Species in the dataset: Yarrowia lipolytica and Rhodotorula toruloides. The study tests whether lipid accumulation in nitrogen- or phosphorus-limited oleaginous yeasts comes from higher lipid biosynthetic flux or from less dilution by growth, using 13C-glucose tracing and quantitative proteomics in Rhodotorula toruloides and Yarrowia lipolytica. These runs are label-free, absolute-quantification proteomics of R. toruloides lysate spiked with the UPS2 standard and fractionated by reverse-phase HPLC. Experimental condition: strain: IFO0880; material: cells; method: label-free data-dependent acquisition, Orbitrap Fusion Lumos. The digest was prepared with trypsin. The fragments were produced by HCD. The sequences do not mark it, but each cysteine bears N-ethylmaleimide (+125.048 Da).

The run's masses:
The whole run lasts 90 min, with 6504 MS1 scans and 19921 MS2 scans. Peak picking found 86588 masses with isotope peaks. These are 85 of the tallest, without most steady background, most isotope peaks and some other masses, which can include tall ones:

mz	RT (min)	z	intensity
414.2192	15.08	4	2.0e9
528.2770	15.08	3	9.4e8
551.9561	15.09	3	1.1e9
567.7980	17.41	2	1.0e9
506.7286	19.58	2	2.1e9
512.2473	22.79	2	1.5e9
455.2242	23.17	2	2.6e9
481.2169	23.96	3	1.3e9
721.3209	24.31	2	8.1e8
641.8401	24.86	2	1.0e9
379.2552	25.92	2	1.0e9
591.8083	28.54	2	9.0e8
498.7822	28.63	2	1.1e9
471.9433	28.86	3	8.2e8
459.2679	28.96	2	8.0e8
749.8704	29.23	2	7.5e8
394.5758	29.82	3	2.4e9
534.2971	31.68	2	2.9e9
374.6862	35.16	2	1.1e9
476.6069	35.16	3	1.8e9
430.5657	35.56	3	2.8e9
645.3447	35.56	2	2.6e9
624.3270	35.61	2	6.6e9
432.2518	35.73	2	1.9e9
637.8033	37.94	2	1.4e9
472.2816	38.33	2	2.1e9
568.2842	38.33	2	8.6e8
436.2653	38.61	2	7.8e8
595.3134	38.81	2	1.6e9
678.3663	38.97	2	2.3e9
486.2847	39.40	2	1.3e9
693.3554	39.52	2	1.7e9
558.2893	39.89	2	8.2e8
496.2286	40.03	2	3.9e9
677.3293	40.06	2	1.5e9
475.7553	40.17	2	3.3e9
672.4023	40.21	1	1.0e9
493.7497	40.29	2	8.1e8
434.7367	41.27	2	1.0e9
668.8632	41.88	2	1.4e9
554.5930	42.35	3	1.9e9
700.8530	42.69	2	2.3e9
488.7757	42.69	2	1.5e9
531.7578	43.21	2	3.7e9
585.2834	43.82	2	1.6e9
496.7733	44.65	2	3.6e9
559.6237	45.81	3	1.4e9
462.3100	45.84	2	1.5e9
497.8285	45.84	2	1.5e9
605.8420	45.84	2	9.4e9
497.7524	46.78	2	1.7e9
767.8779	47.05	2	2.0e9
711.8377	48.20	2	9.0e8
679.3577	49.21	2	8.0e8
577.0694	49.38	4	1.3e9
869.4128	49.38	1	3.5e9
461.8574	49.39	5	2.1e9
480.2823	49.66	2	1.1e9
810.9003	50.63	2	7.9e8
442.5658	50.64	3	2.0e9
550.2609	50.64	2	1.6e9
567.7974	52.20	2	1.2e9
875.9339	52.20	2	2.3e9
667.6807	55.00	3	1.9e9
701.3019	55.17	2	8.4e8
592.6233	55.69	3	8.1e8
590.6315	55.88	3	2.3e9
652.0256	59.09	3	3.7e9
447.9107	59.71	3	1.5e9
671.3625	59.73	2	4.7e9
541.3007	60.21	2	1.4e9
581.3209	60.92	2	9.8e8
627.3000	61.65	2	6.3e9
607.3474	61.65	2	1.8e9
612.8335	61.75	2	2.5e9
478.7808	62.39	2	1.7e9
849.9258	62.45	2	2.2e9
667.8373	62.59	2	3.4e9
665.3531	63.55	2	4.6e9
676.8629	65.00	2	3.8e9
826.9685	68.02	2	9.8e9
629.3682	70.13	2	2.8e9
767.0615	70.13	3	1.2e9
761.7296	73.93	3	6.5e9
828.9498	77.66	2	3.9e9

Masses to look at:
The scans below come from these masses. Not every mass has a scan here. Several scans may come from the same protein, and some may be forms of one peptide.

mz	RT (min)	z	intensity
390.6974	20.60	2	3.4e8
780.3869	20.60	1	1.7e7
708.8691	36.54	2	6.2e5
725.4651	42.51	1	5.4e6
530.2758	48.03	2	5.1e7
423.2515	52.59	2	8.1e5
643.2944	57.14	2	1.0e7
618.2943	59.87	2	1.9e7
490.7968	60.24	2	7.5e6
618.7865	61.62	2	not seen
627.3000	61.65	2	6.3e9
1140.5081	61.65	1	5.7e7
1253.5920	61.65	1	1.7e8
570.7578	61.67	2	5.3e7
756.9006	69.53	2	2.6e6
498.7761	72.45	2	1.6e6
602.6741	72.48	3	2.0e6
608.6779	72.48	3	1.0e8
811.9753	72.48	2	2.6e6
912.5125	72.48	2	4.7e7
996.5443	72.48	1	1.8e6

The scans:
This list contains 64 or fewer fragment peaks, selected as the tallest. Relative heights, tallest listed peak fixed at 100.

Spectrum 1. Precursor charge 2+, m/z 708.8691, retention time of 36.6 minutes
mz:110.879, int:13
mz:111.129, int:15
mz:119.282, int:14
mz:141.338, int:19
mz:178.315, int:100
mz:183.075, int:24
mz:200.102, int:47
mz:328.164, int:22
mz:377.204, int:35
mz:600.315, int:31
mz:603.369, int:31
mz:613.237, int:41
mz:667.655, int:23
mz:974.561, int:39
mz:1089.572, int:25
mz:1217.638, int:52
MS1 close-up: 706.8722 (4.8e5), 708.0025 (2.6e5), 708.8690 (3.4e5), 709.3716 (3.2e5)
Fragment assignments:
377.204 y3
603.369 y5
974.561 y10
1089.572 y11
1217.638 y12
200.102 b2
328.164 b3
600.315 y12-H2O++
183.075 b2-NH3
Putative peptide: AQQDGSGAVIITEK [fairly high]
Protein: DEAD/DEAH box helicase (AAT19DRAFT_8680, A0A2T0AHZ2)

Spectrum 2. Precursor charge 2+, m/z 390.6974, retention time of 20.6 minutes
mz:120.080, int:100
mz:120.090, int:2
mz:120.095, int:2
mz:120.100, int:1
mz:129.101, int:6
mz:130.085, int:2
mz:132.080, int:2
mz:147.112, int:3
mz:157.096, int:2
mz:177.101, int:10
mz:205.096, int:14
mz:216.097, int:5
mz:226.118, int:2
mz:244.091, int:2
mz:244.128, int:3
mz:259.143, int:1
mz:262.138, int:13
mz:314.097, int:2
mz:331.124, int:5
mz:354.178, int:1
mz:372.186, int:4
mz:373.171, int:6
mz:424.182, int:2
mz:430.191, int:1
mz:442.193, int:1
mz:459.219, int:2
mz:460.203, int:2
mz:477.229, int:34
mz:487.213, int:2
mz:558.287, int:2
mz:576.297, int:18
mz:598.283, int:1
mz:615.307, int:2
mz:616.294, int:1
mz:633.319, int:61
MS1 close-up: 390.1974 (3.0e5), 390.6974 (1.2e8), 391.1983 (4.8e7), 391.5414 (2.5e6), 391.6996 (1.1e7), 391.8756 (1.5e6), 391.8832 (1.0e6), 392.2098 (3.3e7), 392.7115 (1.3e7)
Fragment assignments:
147.112 y1
262.138 y2
477.229 y4
576.297 y5
633.319 y6
205.096 b2
129.101 y1-H2O
130.085 y1-NH3
244.128 y2-H2O
372.186 y3-H2O
373.171 y3-NH3
459.219 y4-H2O
460.203 y4-NH3
558.287 y5-H2O
615.307 y6-H2O
616.294 y6-NH3
177.101 a2
157.096 GV internal
216.097 SQ internal
244.091 QD internal
331.124 SQD internal
430.191 VSQD internal
120.080 immonium F
Putative peptide: FGVSQDK [high]
Protein: Elongation factor 2 (AAT19DRAFT_14093, A0A2T0AAN7)

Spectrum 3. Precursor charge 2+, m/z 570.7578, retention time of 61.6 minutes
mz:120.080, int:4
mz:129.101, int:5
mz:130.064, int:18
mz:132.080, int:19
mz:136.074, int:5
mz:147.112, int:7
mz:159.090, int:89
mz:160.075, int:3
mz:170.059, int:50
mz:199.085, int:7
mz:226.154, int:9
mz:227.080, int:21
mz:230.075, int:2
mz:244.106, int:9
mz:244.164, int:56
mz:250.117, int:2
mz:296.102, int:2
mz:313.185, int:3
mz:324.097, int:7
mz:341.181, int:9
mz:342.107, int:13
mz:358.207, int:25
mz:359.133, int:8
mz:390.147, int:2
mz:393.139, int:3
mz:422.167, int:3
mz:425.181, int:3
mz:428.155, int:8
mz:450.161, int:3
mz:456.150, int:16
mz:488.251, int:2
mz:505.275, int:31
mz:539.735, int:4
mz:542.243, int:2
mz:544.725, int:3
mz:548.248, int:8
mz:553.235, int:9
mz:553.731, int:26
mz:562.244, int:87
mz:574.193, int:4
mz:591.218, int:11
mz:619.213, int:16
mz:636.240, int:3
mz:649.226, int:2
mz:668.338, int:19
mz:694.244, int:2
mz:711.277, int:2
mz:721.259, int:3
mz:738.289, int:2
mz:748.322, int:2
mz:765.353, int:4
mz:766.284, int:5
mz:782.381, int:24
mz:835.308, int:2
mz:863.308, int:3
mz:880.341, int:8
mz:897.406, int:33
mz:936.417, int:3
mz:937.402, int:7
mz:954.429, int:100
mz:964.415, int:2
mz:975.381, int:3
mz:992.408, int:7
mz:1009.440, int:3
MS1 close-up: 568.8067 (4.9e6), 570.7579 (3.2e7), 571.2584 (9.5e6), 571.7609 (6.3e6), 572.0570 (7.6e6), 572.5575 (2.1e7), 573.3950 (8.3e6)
Fragment assignments:
147.112 y1
244.164 y2
358.207 y3
505.275 y4
668.338 y5
782.381 y6
897.406 y7
954.429 y8
244.106 b2
359.133 b3
636.240 b5
129.101 y1-H2O
226.154 y2-H2O
341.181 y3-NH3
488.251 y4-NH3
765.353 y6-NH3
936.417 y8-H2O
937.402 y8-NH3
456.150 b4-NH3
619.213 b5-NH3
766.284 b6-NH3
562.244 p-NH3++
230.075 DN internal
393.139 DNY internal
425.181 NYF internal
450.161 GDNY internal
120.080 immonium F
136.074 immonium Y
159.090 immonium W
Putative peptide: WGDNYFNPK [high]
Protein: Elongation factor 2 (AAT19DRAFT_14093, A0A2T0AAN7)

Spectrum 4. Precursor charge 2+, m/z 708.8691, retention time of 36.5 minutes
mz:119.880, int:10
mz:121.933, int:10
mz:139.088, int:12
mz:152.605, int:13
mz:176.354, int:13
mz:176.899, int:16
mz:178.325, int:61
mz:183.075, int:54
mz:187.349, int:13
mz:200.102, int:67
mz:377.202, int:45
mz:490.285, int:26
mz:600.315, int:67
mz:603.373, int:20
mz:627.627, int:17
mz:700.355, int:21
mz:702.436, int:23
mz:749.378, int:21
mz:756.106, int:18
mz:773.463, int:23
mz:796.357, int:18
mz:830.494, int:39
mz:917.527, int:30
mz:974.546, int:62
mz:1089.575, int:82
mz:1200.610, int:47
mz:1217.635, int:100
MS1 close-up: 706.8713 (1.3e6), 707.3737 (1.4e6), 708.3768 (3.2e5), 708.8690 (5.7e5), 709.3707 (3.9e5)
Same precursor as scan 1 and at about the same time. Recurring here: that scan's b2, y3, y5, y10, y11 and y12.
Fragment assignments:
377.202 y3
490.285 y4
603.373 y5
702.436 y6
830.494 y8
917.527 y9
974.546 y10
1089.575 y11
1217.635 y12
200.102 b2
1200.610 y12-NH3
600.315 y12-H2O++
183.075 b2-NH3
796.357 b9-H2O
700.355 p-NH3++
Putative peptide: AQQDGSGAVIITEK [high]
Protein: DEAD/DEAH box helicase (AAT19DRAFT_8680, A0A2T0AHZ2)

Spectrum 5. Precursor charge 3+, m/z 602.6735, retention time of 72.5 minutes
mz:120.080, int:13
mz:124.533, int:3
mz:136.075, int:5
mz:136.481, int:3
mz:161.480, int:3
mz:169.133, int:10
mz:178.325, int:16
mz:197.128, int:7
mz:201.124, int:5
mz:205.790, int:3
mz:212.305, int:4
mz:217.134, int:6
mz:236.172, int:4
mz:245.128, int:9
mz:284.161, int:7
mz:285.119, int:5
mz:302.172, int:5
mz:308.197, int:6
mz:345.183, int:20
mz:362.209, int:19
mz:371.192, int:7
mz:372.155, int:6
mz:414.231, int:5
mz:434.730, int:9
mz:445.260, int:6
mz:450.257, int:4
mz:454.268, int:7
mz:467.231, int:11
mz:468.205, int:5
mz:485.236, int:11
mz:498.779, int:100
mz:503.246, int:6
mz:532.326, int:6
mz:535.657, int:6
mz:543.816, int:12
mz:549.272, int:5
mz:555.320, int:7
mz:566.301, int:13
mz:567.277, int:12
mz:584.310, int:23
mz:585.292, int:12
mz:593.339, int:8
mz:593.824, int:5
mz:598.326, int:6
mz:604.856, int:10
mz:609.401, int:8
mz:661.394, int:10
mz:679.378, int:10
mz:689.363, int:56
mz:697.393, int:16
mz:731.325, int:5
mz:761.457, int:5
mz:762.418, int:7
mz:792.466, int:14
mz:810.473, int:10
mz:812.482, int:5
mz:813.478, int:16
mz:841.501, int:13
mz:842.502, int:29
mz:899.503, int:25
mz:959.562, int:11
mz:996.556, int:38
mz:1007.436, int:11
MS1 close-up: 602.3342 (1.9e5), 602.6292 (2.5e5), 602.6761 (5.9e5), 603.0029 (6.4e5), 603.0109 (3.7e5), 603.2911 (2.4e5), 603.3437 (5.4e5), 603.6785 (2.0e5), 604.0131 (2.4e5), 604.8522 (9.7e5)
Fragment assignments:
689.363 y6
345.183 y6++
899.503 y8
450.257 y8++
996.556 y9
498.779 y9++
555.320 y10++
604.856 y11++
661.394 y12++
761.457 y14++
535.657 y15+++
285.119 b3
372.155 b4
485.236 b5
598.326 b6
697.393 b7
810.473 b8
467.231 b5-H2O
468.205 b5-NH3
679.378 b7-H2O
792.466 b8-H2O
201.124 SL internal
284.161 T[Dehydrated]SL internal
308.197 LPP internal
371.192 ST[Dehydrated]SL internal
Putative peptide: NST[Dehydrated]SLIVLPPLPDSSRK [low] / NS[Dehydrated]TSLIVLPPLPDSSRK [very low]
Protein: DEAD/DEAH box helicase (AAT19DRAFT_8680, A0A2T0AHZ2)

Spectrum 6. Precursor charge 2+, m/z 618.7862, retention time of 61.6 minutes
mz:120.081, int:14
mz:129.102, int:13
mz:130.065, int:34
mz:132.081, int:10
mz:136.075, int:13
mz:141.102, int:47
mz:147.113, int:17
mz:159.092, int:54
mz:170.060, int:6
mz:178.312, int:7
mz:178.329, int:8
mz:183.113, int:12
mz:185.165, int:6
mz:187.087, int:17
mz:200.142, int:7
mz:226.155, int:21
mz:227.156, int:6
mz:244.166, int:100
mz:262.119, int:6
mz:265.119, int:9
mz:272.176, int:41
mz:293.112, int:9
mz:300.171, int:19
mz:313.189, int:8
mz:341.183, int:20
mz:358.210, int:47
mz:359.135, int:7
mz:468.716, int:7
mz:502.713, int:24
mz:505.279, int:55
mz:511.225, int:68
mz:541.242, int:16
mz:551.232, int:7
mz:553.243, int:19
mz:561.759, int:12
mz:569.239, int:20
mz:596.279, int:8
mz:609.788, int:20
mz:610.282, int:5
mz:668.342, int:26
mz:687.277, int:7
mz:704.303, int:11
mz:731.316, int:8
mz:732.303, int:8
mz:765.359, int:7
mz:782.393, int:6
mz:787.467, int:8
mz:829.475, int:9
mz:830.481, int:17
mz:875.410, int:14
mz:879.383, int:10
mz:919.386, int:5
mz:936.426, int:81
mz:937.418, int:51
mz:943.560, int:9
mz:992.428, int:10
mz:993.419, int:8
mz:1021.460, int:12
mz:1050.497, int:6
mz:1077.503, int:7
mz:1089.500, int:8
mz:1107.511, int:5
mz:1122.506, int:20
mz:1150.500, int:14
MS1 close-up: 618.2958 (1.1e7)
Against scan 3, this peptide measures about 96.06 Da heavier. Recurring here: that scan's y1, y2, y3, y4 and y5. Shifted by that mass: that scan's b5 to 732.303 (b6 here).
Fragment assignments:
147.113 y1
244.166 y2
358.210 y3
505.279 y4
668.342 y5
765.359 y6
937.418 y8
300.171 b2
569.239 b5
732.303 b6
879.383 b7
993.419 b8
129.102 y1-H2O
226.155 y2-H2O
341.183 y3-NH3
919.386 y8-H2O
553.243 y9-H2O++
551.232 b5-H2O
272.176 a2
541.242 a5
704.303 a6
609.788 p-H2O++
610.282 p-NH3++
262.119 FN internal
359.135 WGD internal
120.081 immonium F
136.075 immonium Y
159.092 immonium W
Putative peptide: LWGDN[Ammonia-loss]YFNPK [medium]
Protein: Elongation factor 2 (AAT19DRAFT_14093, A0A2T0AAN7), if the peptide is right

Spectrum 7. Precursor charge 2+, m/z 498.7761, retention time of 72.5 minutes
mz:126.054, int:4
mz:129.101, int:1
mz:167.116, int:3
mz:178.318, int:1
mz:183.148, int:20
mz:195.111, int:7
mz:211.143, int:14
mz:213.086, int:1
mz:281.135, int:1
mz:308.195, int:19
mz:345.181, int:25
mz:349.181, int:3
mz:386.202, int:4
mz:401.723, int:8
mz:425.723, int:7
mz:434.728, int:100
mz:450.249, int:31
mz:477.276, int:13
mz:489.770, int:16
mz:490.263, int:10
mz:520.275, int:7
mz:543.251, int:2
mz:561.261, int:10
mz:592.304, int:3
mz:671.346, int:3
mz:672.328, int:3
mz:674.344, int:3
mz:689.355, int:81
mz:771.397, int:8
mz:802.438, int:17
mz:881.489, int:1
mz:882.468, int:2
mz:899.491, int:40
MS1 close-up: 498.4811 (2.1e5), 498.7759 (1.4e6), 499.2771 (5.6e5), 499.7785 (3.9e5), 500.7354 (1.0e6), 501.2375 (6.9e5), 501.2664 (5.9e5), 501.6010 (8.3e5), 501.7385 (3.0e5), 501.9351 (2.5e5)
Fragment assignments:
477.276 y4
592.304 y5
689.355 y6
345.181 y6++
802.438 y7
401.723 y7++
899.491 y8
450.249 y8++
195.111 b2
308.195 b3
520.275 b5
425.723 b8++
129.101 y1-H2O
671.346 y6-H2O
672.328 y6-NH3
882.468 y8-NH3
167.116 a2
489.770 p-H2O++
490.263 p-NH3++
183.148 PL-CO internal
211.143 PL internal
213.086 PD internal
543.251 PDSSR internal
Putative peptide: PPLPDSSRK [high]
Protein: DEAD/DEAH box helicase (AAT19DRAFT_8680, A0A2T0AHZ2)

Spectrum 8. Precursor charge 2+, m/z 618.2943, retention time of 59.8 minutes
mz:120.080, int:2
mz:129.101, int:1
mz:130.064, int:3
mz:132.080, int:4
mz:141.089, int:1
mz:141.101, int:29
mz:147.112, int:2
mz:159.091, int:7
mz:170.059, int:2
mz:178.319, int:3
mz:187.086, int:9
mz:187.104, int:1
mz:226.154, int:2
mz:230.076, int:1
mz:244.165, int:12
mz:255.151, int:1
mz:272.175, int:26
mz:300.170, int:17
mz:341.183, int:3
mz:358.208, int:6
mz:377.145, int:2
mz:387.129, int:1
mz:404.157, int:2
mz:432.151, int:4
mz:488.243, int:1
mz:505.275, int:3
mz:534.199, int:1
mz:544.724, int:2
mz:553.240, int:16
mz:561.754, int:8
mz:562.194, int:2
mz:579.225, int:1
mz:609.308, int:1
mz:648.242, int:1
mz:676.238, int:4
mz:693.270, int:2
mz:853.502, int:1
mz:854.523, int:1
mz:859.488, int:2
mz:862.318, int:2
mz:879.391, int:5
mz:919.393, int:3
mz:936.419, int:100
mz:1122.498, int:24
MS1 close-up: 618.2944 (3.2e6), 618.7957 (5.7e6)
Against scan 3, the neutral mass is about 95.07 Da heavier. The peaks in common include scan 3's y1, y2, y3 and y4.
Fragment assignments:
147.112 y1
244.165 y2
358.208 y3
505.275 y4
879.391 y7
936.419 y8
1122.498 y9
561.754 y9++
300.170 b2
129.101 y1-H2O
226.154 y2-H2O
341.183 y3-NH3
919.393 y8-NH3
553.240 y9-NH3++
272.175 a2
432.151 GD[Dehydrated]NY internal
120.080 immonium F
159.091 immonium W
Putative peptide: LWGD[Dehydrated]NYFNPK [fairly high]
Protein: Elongation factor 2 (AAT19DRAFT_14093, A0A2T0AAN7)

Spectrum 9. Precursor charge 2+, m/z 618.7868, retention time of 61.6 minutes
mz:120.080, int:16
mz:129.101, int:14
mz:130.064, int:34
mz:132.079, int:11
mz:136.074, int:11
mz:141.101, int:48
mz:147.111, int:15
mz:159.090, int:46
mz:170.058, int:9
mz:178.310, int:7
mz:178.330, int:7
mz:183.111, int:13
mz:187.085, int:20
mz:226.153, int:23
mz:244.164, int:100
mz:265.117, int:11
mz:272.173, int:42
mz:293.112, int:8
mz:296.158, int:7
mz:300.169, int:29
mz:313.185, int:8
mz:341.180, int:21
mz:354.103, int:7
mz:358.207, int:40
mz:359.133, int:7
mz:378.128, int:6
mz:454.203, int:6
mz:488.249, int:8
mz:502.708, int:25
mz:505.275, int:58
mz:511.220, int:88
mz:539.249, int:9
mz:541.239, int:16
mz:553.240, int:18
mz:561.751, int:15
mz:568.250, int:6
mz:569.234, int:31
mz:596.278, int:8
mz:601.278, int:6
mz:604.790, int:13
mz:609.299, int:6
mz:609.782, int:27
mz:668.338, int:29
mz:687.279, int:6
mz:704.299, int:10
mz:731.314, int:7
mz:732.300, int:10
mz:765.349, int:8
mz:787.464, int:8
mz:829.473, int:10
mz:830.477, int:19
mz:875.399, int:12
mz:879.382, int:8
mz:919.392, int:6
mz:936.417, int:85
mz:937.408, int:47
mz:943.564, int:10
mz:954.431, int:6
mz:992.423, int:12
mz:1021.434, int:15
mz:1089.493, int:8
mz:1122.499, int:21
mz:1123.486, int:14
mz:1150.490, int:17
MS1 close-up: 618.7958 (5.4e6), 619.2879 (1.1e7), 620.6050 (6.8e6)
Relative to scan 8, this peptide measures about 0.98 Da heavier. Shared peaks include scan 8's b2, y1, y2, y3 and y4. Shifted by that mass: scan 8's y8 to 937.408, y9 to 1123.486.
Fragment assignments:
147.111 y1
244.164 y2
358.207 y3
505.275 y4
668.338 y5
765.349 y6
937.408 y8
1123.486 y9
300.169 b2
569.234 b5
732.300 b6
879.382 b7
129.101 y1-H2O
226.153 y2-H2O
341.180 y3-NH3
488.249 y4-NH3
919.392 y8-H2O
553.240 y9-H2O++
454.203 b4-H2O
272.173 a2
541.239 a5
704.299 a6
609.782 p-H2O++
359.133 WGD internal
120.080 immonium F
136.074 immonium Y
159.090 immonium W
Putative peptide: LWGDN[Ammonia-loss]YFNPK [medium]
Protein: Elongation factor 2 (AAT19DRAFT_14093, A0A2T0AAN7), if the peptide is right

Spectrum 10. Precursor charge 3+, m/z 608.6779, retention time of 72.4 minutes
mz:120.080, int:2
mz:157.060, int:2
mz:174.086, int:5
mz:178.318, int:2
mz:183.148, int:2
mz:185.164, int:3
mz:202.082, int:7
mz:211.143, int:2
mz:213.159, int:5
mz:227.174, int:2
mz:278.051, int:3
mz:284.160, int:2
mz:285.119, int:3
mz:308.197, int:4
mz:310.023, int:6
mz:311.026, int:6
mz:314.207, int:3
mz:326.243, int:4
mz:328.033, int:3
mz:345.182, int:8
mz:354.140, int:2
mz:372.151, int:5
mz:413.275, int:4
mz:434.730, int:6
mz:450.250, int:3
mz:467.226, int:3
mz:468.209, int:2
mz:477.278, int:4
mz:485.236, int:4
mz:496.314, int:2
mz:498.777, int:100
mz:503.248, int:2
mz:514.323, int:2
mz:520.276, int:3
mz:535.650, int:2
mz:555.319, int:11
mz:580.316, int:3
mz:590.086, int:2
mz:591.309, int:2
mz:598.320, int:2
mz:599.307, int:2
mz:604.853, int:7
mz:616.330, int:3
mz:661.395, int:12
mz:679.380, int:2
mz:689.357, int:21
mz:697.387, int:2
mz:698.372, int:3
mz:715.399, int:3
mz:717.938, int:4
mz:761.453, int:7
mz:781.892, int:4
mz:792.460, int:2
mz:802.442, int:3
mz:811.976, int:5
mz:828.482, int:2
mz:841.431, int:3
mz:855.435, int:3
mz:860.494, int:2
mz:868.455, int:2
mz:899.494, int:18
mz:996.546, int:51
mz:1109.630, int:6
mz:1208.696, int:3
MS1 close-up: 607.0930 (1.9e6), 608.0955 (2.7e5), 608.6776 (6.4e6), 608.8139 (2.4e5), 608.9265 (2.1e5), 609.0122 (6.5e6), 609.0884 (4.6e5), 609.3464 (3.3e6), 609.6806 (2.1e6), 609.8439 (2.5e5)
Relative to scan 7, the neutral mass is about 827.47 Da heavier. The two peak together, so the shorter may have broken off the longer in the ion source. Shared peaks include that scan's y4, y6, y6++, y7, y8 and y8++.
Fragment assignments:
477.278 y4
689.357 y6
345.182 y6++
802.442 y7
899.494 y8
450.250 y8++
996.546 y9
498.777 y9++
1109.630 y10
555.319 y10++
1208.696 y11
604.853 y11++
661.395 y12++
717.938 y13++
761.453 y14++
811.976 y15++
202.082 b2
503.248 b5
616.330 b6
715.399 b7
828.482 b8
285.119 b3-H2O
372.151 b4-H2O
485.236 b5-H2O
598.320 b6-H2O
599.307 b6-NH3
697.387 b7-H2O
698.372 b7-NH3
174.086 a2
183.148 LP-CO internal
185.164 IV-CO internal
211.143 LP internal
213.159 IV internal
227.174 LI internal
308.197 LPP internal
314.207 SLI internal
326.243 LIV internal
413.275 SLIV internal
520.276 PPLPD internal
Putative peptide: NSTSLIVLPPLPDSSRK [high]
Protein: DEAD/DEAH box helicase (AAT19DRAFT_8680, A0A2T0AHZ2)

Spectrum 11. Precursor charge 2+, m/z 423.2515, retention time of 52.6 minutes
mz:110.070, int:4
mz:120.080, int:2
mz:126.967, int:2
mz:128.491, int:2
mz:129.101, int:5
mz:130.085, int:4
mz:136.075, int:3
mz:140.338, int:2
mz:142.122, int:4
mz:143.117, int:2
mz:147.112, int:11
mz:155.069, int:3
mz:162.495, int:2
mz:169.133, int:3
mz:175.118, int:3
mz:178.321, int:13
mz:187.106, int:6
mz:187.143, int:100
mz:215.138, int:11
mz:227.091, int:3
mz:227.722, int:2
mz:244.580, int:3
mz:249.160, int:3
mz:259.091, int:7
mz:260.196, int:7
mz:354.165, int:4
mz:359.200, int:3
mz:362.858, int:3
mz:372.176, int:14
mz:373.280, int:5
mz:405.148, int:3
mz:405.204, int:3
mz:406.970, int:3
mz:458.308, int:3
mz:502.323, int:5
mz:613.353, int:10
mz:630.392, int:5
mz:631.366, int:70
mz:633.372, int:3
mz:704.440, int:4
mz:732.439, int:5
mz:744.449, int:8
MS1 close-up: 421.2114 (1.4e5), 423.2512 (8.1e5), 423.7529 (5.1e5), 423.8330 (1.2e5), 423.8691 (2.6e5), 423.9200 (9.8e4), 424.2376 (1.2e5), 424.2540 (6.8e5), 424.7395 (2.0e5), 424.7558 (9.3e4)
Fragment assignments:
147.112 y1
260.196 y2
373.280 y3
502.323 y4
631.366 y5
744.449 y6
215.138 b2
129.101 y1-H2O
130.085 y1-NH3
613.353 y5-H2O
187.143 a2
259.091 EE internal
354.165 IEE-H2O internal
372.176 IEE internal
Putative peptide: TIEELLK [high]
Protein: DEAD/DEAH box helicase (AAT19DRAFT_8680, A0A2T0AHZ2)

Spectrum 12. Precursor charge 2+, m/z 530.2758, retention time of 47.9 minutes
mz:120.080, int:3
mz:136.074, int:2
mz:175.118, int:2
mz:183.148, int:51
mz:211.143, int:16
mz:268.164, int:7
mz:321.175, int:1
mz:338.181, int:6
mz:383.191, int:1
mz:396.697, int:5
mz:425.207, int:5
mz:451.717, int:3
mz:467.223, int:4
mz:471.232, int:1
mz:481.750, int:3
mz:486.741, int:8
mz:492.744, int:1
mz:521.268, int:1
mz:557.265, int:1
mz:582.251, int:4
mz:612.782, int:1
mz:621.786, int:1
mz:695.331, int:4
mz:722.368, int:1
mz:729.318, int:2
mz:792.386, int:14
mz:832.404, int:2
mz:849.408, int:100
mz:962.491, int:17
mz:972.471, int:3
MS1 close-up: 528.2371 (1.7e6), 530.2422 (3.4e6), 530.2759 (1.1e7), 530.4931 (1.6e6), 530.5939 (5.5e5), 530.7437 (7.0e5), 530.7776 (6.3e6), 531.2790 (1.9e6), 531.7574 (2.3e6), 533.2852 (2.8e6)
Fragment assignments:
175.118 y1
338.181 y2
467.223 y3
582.251 y4
695.331 y5
792.386 y6
396.697 y6++
849.408 y7
425.207 y7++
962.491 y8
481.750 y8++
211.143 b2
268.164 b3
722.368 b7
183.148 a2
521.268 p-H2O++
383.191 GPLD internal
136.074 immonium Y
Putative peptide: PIGPLDEYR [high]
Protein: DEAD/DEAH box helicase (AAT19DRAFT_8680, A0A2T0AHZ2)

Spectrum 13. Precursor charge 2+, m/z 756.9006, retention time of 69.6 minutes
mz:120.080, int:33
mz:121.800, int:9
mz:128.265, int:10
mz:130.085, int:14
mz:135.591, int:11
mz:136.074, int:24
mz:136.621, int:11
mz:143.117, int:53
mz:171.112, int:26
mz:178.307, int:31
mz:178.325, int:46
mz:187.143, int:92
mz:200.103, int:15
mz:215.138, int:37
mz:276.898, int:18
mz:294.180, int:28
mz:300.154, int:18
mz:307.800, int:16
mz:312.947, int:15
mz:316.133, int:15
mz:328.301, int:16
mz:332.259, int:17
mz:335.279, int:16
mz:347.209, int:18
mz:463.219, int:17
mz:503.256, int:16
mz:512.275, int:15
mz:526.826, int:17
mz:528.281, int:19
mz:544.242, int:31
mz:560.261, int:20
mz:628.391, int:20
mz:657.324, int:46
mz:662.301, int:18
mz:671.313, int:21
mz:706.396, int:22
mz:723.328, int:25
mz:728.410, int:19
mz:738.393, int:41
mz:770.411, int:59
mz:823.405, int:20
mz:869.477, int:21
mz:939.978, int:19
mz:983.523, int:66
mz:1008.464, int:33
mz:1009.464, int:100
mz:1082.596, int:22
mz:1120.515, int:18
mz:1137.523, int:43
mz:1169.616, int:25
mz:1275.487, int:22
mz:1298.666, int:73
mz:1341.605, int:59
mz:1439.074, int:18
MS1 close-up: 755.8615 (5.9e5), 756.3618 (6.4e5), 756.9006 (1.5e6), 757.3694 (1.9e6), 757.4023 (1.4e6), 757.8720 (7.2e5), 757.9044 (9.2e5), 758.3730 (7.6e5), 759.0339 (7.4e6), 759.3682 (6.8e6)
Fragment assignments:
544.242 y4
657.324 y5
770.411 y6
869.477 y7
983.523 y8
1082.596 y9
1169.616 y10
1298.666 y11
215.138 b2
130.085 y1-NH3
512.275 b5-H2O
187.143 a2
136.074 immonium Y
Putative peptide: TIESVNVIISM[Oxidation]YK [high]
Protein: Elongation factor 2 (AAT19DRAFT_14093, A0A2T0AAN7)

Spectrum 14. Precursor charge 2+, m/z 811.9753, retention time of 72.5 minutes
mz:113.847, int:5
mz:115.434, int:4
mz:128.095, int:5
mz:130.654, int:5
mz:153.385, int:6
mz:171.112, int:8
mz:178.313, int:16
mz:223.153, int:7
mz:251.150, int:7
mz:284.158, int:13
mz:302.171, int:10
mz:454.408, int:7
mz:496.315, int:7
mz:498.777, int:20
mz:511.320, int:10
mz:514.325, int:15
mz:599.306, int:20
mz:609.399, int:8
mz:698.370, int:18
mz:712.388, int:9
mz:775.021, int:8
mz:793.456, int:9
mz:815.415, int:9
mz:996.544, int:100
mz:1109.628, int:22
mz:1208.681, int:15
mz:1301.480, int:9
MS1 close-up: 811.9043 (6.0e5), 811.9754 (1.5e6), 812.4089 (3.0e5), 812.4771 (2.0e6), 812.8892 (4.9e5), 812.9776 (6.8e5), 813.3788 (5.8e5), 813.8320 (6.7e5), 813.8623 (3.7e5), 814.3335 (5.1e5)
Compared with scan 10, this peptide measures about 201.08 Da lighter. The two peak together, so the shorter may have broken off the longer in the ion source. Shared peaks include scan 10's y9, y9++ and y10. Moved by the same mass: scan 10's b5 to 302.171 (b3 here), b7 to 514.325 (b5 here).
Fragment assignments:
996.544 y9
498.777 y9++
1109.628 y10
302.171 b3
514.325 b5
284.158 b3-H2O
496.315 b5-H2O
609.399 b6-H2O
Putative peptide: TSLIVLPPLPDSSRK [fairly high]
Protein: DEAD/DEAH box helicase (AAT19DRAFT_8680, A0A2T0AHZ2)

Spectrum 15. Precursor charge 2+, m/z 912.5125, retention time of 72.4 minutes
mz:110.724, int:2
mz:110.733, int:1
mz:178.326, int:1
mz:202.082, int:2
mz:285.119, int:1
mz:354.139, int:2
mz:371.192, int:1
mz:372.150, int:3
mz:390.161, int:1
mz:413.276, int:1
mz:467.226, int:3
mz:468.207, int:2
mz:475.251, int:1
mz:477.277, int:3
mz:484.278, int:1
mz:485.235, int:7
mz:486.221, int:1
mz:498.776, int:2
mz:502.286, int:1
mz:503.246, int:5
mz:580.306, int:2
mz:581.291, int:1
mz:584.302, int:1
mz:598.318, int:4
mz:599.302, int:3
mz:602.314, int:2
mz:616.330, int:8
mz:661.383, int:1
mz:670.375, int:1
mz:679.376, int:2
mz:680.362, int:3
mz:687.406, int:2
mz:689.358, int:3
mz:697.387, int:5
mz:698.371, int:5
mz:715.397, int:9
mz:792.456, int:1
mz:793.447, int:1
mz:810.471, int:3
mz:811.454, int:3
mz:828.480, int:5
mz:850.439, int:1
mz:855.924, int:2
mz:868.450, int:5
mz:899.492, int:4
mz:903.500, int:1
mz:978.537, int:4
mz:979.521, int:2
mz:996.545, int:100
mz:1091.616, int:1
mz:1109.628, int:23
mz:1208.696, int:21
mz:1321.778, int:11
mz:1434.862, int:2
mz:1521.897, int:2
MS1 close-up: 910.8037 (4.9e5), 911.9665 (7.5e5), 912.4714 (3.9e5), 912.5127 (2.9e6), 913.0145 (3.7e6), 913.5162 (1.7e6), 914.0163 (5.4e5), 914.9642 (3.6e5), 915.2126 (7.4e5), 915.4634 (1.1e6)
Same neutral mass as scan 10, at another charge and at about the same time. Recurring here: that scan's b8, y4, y6, y8, y9, y9++, y10 and y11.
Fragment assignments:
477.277 y4
689.358 y6
899.492 y8
996.545 y9
498.776 y9++
1109.628 y10
1208.696 y11
1321.778 y12
1434.862 y13
1521.897 y14
202.082 b2
390.161 b4
503.246 b5
616.330 b6
715.397 b7
828.480 b8
978.537 y9-H2O
979.521 y9-NH3
1091.616 y10-H2O
285.119 b3-H2O
372.150 b4-H2O
485.235 b5-H2O
486.221 b5-NH3
598.318 b6-H2O
599.302 b6-NH3
697.387 b7-H2O
698.371 b7-NH3
810.471 b8-H2O
811.454 b8-NH3
475.251 a5
687.406 a7
903.500 p-H2O++
413.276 SLIV internal
Putative peptide: NSTSLIVLPPLPDSSRK [high]
Protein: DEAD/DEAH box helicase (AAT19DRAFT_8680, A0A2T0AHZ2)

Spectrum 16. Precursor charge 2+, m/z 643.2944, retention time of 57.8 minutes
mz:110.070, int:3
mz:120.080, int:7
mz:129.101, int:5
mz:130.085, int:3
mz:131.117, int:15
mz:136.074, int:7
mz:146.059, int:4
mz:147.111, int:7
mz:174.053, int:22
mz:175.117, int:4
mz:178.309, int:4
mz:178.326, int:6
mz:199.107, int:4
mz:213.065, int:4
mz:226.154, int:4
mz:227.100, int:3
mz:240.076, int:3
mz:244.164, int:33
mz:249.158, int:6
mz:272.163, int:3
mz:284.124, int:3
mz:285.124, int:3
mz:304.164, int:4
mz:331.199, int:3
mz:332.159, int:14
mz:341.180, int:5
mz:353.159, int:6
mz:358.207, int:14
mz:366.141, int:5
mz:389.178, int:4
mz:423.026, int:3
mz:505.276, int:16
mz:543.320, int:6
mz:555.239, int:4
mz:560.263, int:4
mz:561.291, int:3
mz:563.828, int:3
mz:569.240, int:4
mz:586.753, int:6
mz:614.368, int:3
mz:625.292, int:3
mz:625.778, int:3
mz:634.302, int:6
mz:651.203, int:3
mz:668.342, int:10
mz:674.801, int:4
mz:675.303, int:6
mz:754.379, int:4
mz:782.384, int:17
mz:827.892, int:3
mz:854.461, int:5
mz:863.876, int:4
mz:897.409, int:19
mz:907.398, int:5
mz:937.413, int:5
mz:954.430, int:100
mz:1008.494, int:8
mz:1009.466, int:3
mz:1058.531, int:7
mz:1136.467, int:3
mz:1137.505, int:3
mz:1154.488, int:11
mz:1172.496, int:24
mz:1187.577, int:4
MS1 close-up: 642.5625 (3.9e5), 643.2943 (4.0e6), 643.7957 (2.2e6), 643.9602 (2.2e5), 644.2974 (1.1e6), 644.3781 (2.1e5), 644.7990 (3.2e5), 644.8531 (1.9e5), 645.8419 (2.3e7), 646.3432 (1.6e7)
Compared with scan 8, the neutral mass is about 50.00 Da heavier. Recurring here: that scan's y1, y2, y3 and y4. Shifted by that mass, divided by the ion's charge: scan 8's y9 to 1172.496, y9++ to 586.753.
Fragment assignments:
147.111 y1
244.164 y2
358.207 y3
505.276 y4
668.342 y5
782.384 y6
897.409 y7
954.430 y8
1172.496 y9
586.753 y9++
332.159 b2
389.178 b3
129.101 y1-H2O
130.085 y1-NH3
226.154 y2-H2O
341.180 y3-NH3
937.413 y8-NH3
1154.488 y9-H2O
304.164 a2
120.080 immonium F
136.074 immonium Y
Putative peptide: LW[Dioxidation]GDNYFNPK [fairly high]
Protein: Elongation factor 2 (AAT19DRAFT_14093, A0A2T0AAN7)

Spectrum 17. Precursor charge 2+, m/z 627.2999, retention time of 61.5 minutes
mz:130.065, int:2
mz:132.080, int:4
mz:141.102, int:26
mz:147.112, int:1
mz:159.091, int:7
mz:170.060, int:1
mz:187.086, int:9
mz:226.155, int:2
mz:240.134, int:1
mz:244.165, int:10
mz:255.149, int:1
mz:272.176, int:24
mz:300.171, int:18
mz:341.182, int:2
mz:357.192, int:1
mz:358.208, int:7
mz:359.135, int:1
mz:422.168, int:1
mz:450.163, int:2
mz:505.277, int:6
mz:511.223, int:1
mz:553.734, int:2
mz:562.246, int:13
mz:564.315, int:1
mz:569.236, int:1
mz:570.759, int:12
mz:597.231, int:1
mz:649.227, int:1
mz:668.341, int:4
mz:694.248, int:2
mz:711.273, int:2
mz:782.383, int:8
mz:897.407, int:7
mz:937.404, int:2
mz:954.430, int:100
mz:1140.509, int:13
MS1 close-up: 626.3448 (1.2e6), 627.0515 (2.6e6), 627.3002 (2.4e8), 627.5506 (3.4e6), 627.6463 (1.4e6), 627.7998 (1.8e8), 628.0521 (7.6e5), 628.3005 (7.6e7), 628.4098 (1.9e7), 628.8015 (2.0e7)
Against scan 8, the neutral mass is about 18.01 Da heavier. The peaks in common include that scan's b2, y1, y2, y3 and y4. Moved by the same mass, divided by the ion's charge: scan 8's y7 to 897.407, y8 to 954.430, y9 to 1140.509, y9++ to 570.759.
Fragment assignments:
147.112 y1
244.165 y2
358.208 y3
505.277 y4
668.341 y5
782.383 y6
897.407 y7
954.430 y8
1140.509 y9
570.759 y9++
300.171 b2
357.192 b3
226.155 y2-H2O
341.182 y3-NH3
937.404 y8-NH3
562.246 y9-NH3++
569.236 b5-NH3
272.176 a2
359.135 WGD internal
450.163 GDNY internal
159.091 immonium W
Putative peptide: LWGDNYFNPK [high]
Protein: Elongation factor 2 (AAT19DRAFT_14093, A0A2T0AAN7)

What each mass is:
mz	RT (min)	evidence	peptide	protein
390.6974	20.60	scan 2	FGVSQDK	Elongation factor 2 (A0A2T0AAN7)
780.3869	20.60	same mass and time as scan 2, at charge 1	FGVSQDK	Elongation factor 2 (A0A2T0AAN7)
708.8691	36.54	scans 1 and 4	AQQDGSGAVIITEK	DEAD/DEAH box helicase (A0A2T0AHZ2)
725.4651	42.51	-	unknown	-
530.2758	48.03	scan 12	PIGPLDEYR	DEAD/DEAH box helicase (A0A2T0AHZ2)
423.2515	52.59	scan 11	TIEELLK	DEAD/DEAH box helicase (A0A2T0AHZ2)
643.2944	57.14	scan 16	LW[Dioxidation]GDNYFNPK	Elongation factor 2 (A0A2T0AAN7)
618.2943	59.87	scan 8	LWGD[Dehydrated]NYFNPK	Elongation factor 2 (A0A2T0AAN7)
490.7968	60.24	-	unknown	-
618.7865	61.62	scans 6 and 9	LWGDN[Ammonia-loss]YFNPK (uncertain)	Elongation factor 2 (A0A2T0AAN7), if the peptide is right
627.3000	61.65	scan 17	LWGDNYFNPK	Elongation factor 2 (A0A2T0AAN7)
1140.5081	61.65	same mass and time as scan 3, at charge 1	WGDNYFNPK	Elongation factor 2 (A0A2T0AAN7)
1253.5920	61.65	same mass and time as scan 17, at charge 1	LWGDNYFNPK	Elongation factor 2 (A0A2T0AAN7)
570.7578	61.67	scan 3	WGDNYFNPK	Elongation factor 2 (A0A2T0AAN7)
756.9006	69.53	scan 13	TIESVNVIISM[Oxidation]YK	Elongation factor 2 (A0A2T0AAN7)
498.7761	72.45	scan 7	PPLPDSSRK	DEAD/DEAH box helicase (A0A2T0AHZ2)
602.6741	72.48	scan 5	NST[Dehydrated]SLIVLPPLPDSSRK (site uncertain)	DEAD/DEAH box helicase (A0A2T0AHZ2)
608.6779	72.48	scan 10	NSTSLIVLPPLPDSSRK	DEAD/DEAH box helicase (A0A2T0AHZ2)
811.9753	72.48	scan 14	TSLIVLPPLPDSSRK	DEAD/DEAH box helicase (A0A2T0AHZ2)
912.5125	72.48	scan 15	NSTSLIVLPPLPDSSRK	DEAD/DEAH box helicase (A0A2T0AHZ2)
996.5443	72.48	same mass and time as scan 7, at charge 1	PPLPDSSRK	DEAD/DEAH box helicase (A0A2T0AHZ2)

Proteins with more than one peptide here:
- Scans 1, 4, 5, 7, 10, 11, 12, 14 and 15: 6 peptides of DEAD/DEAH box helicase (AAT19DRAFT_8680, A0A2T0AHZ2). These scans cover residues 226-232, 841-854, 1197-1205 and 1722-1738 of its 1970 residues.
- Scans 2, 3, 8, 13, 16 and 17: 4 peptides of Elongation factor 2 (AAT19DRAFT_14093, A0A2T0AAN7). These scans cover residues 225-237, 277-283 and 288-297 of its 886 residues. Scans 6 and 9 may belong here too.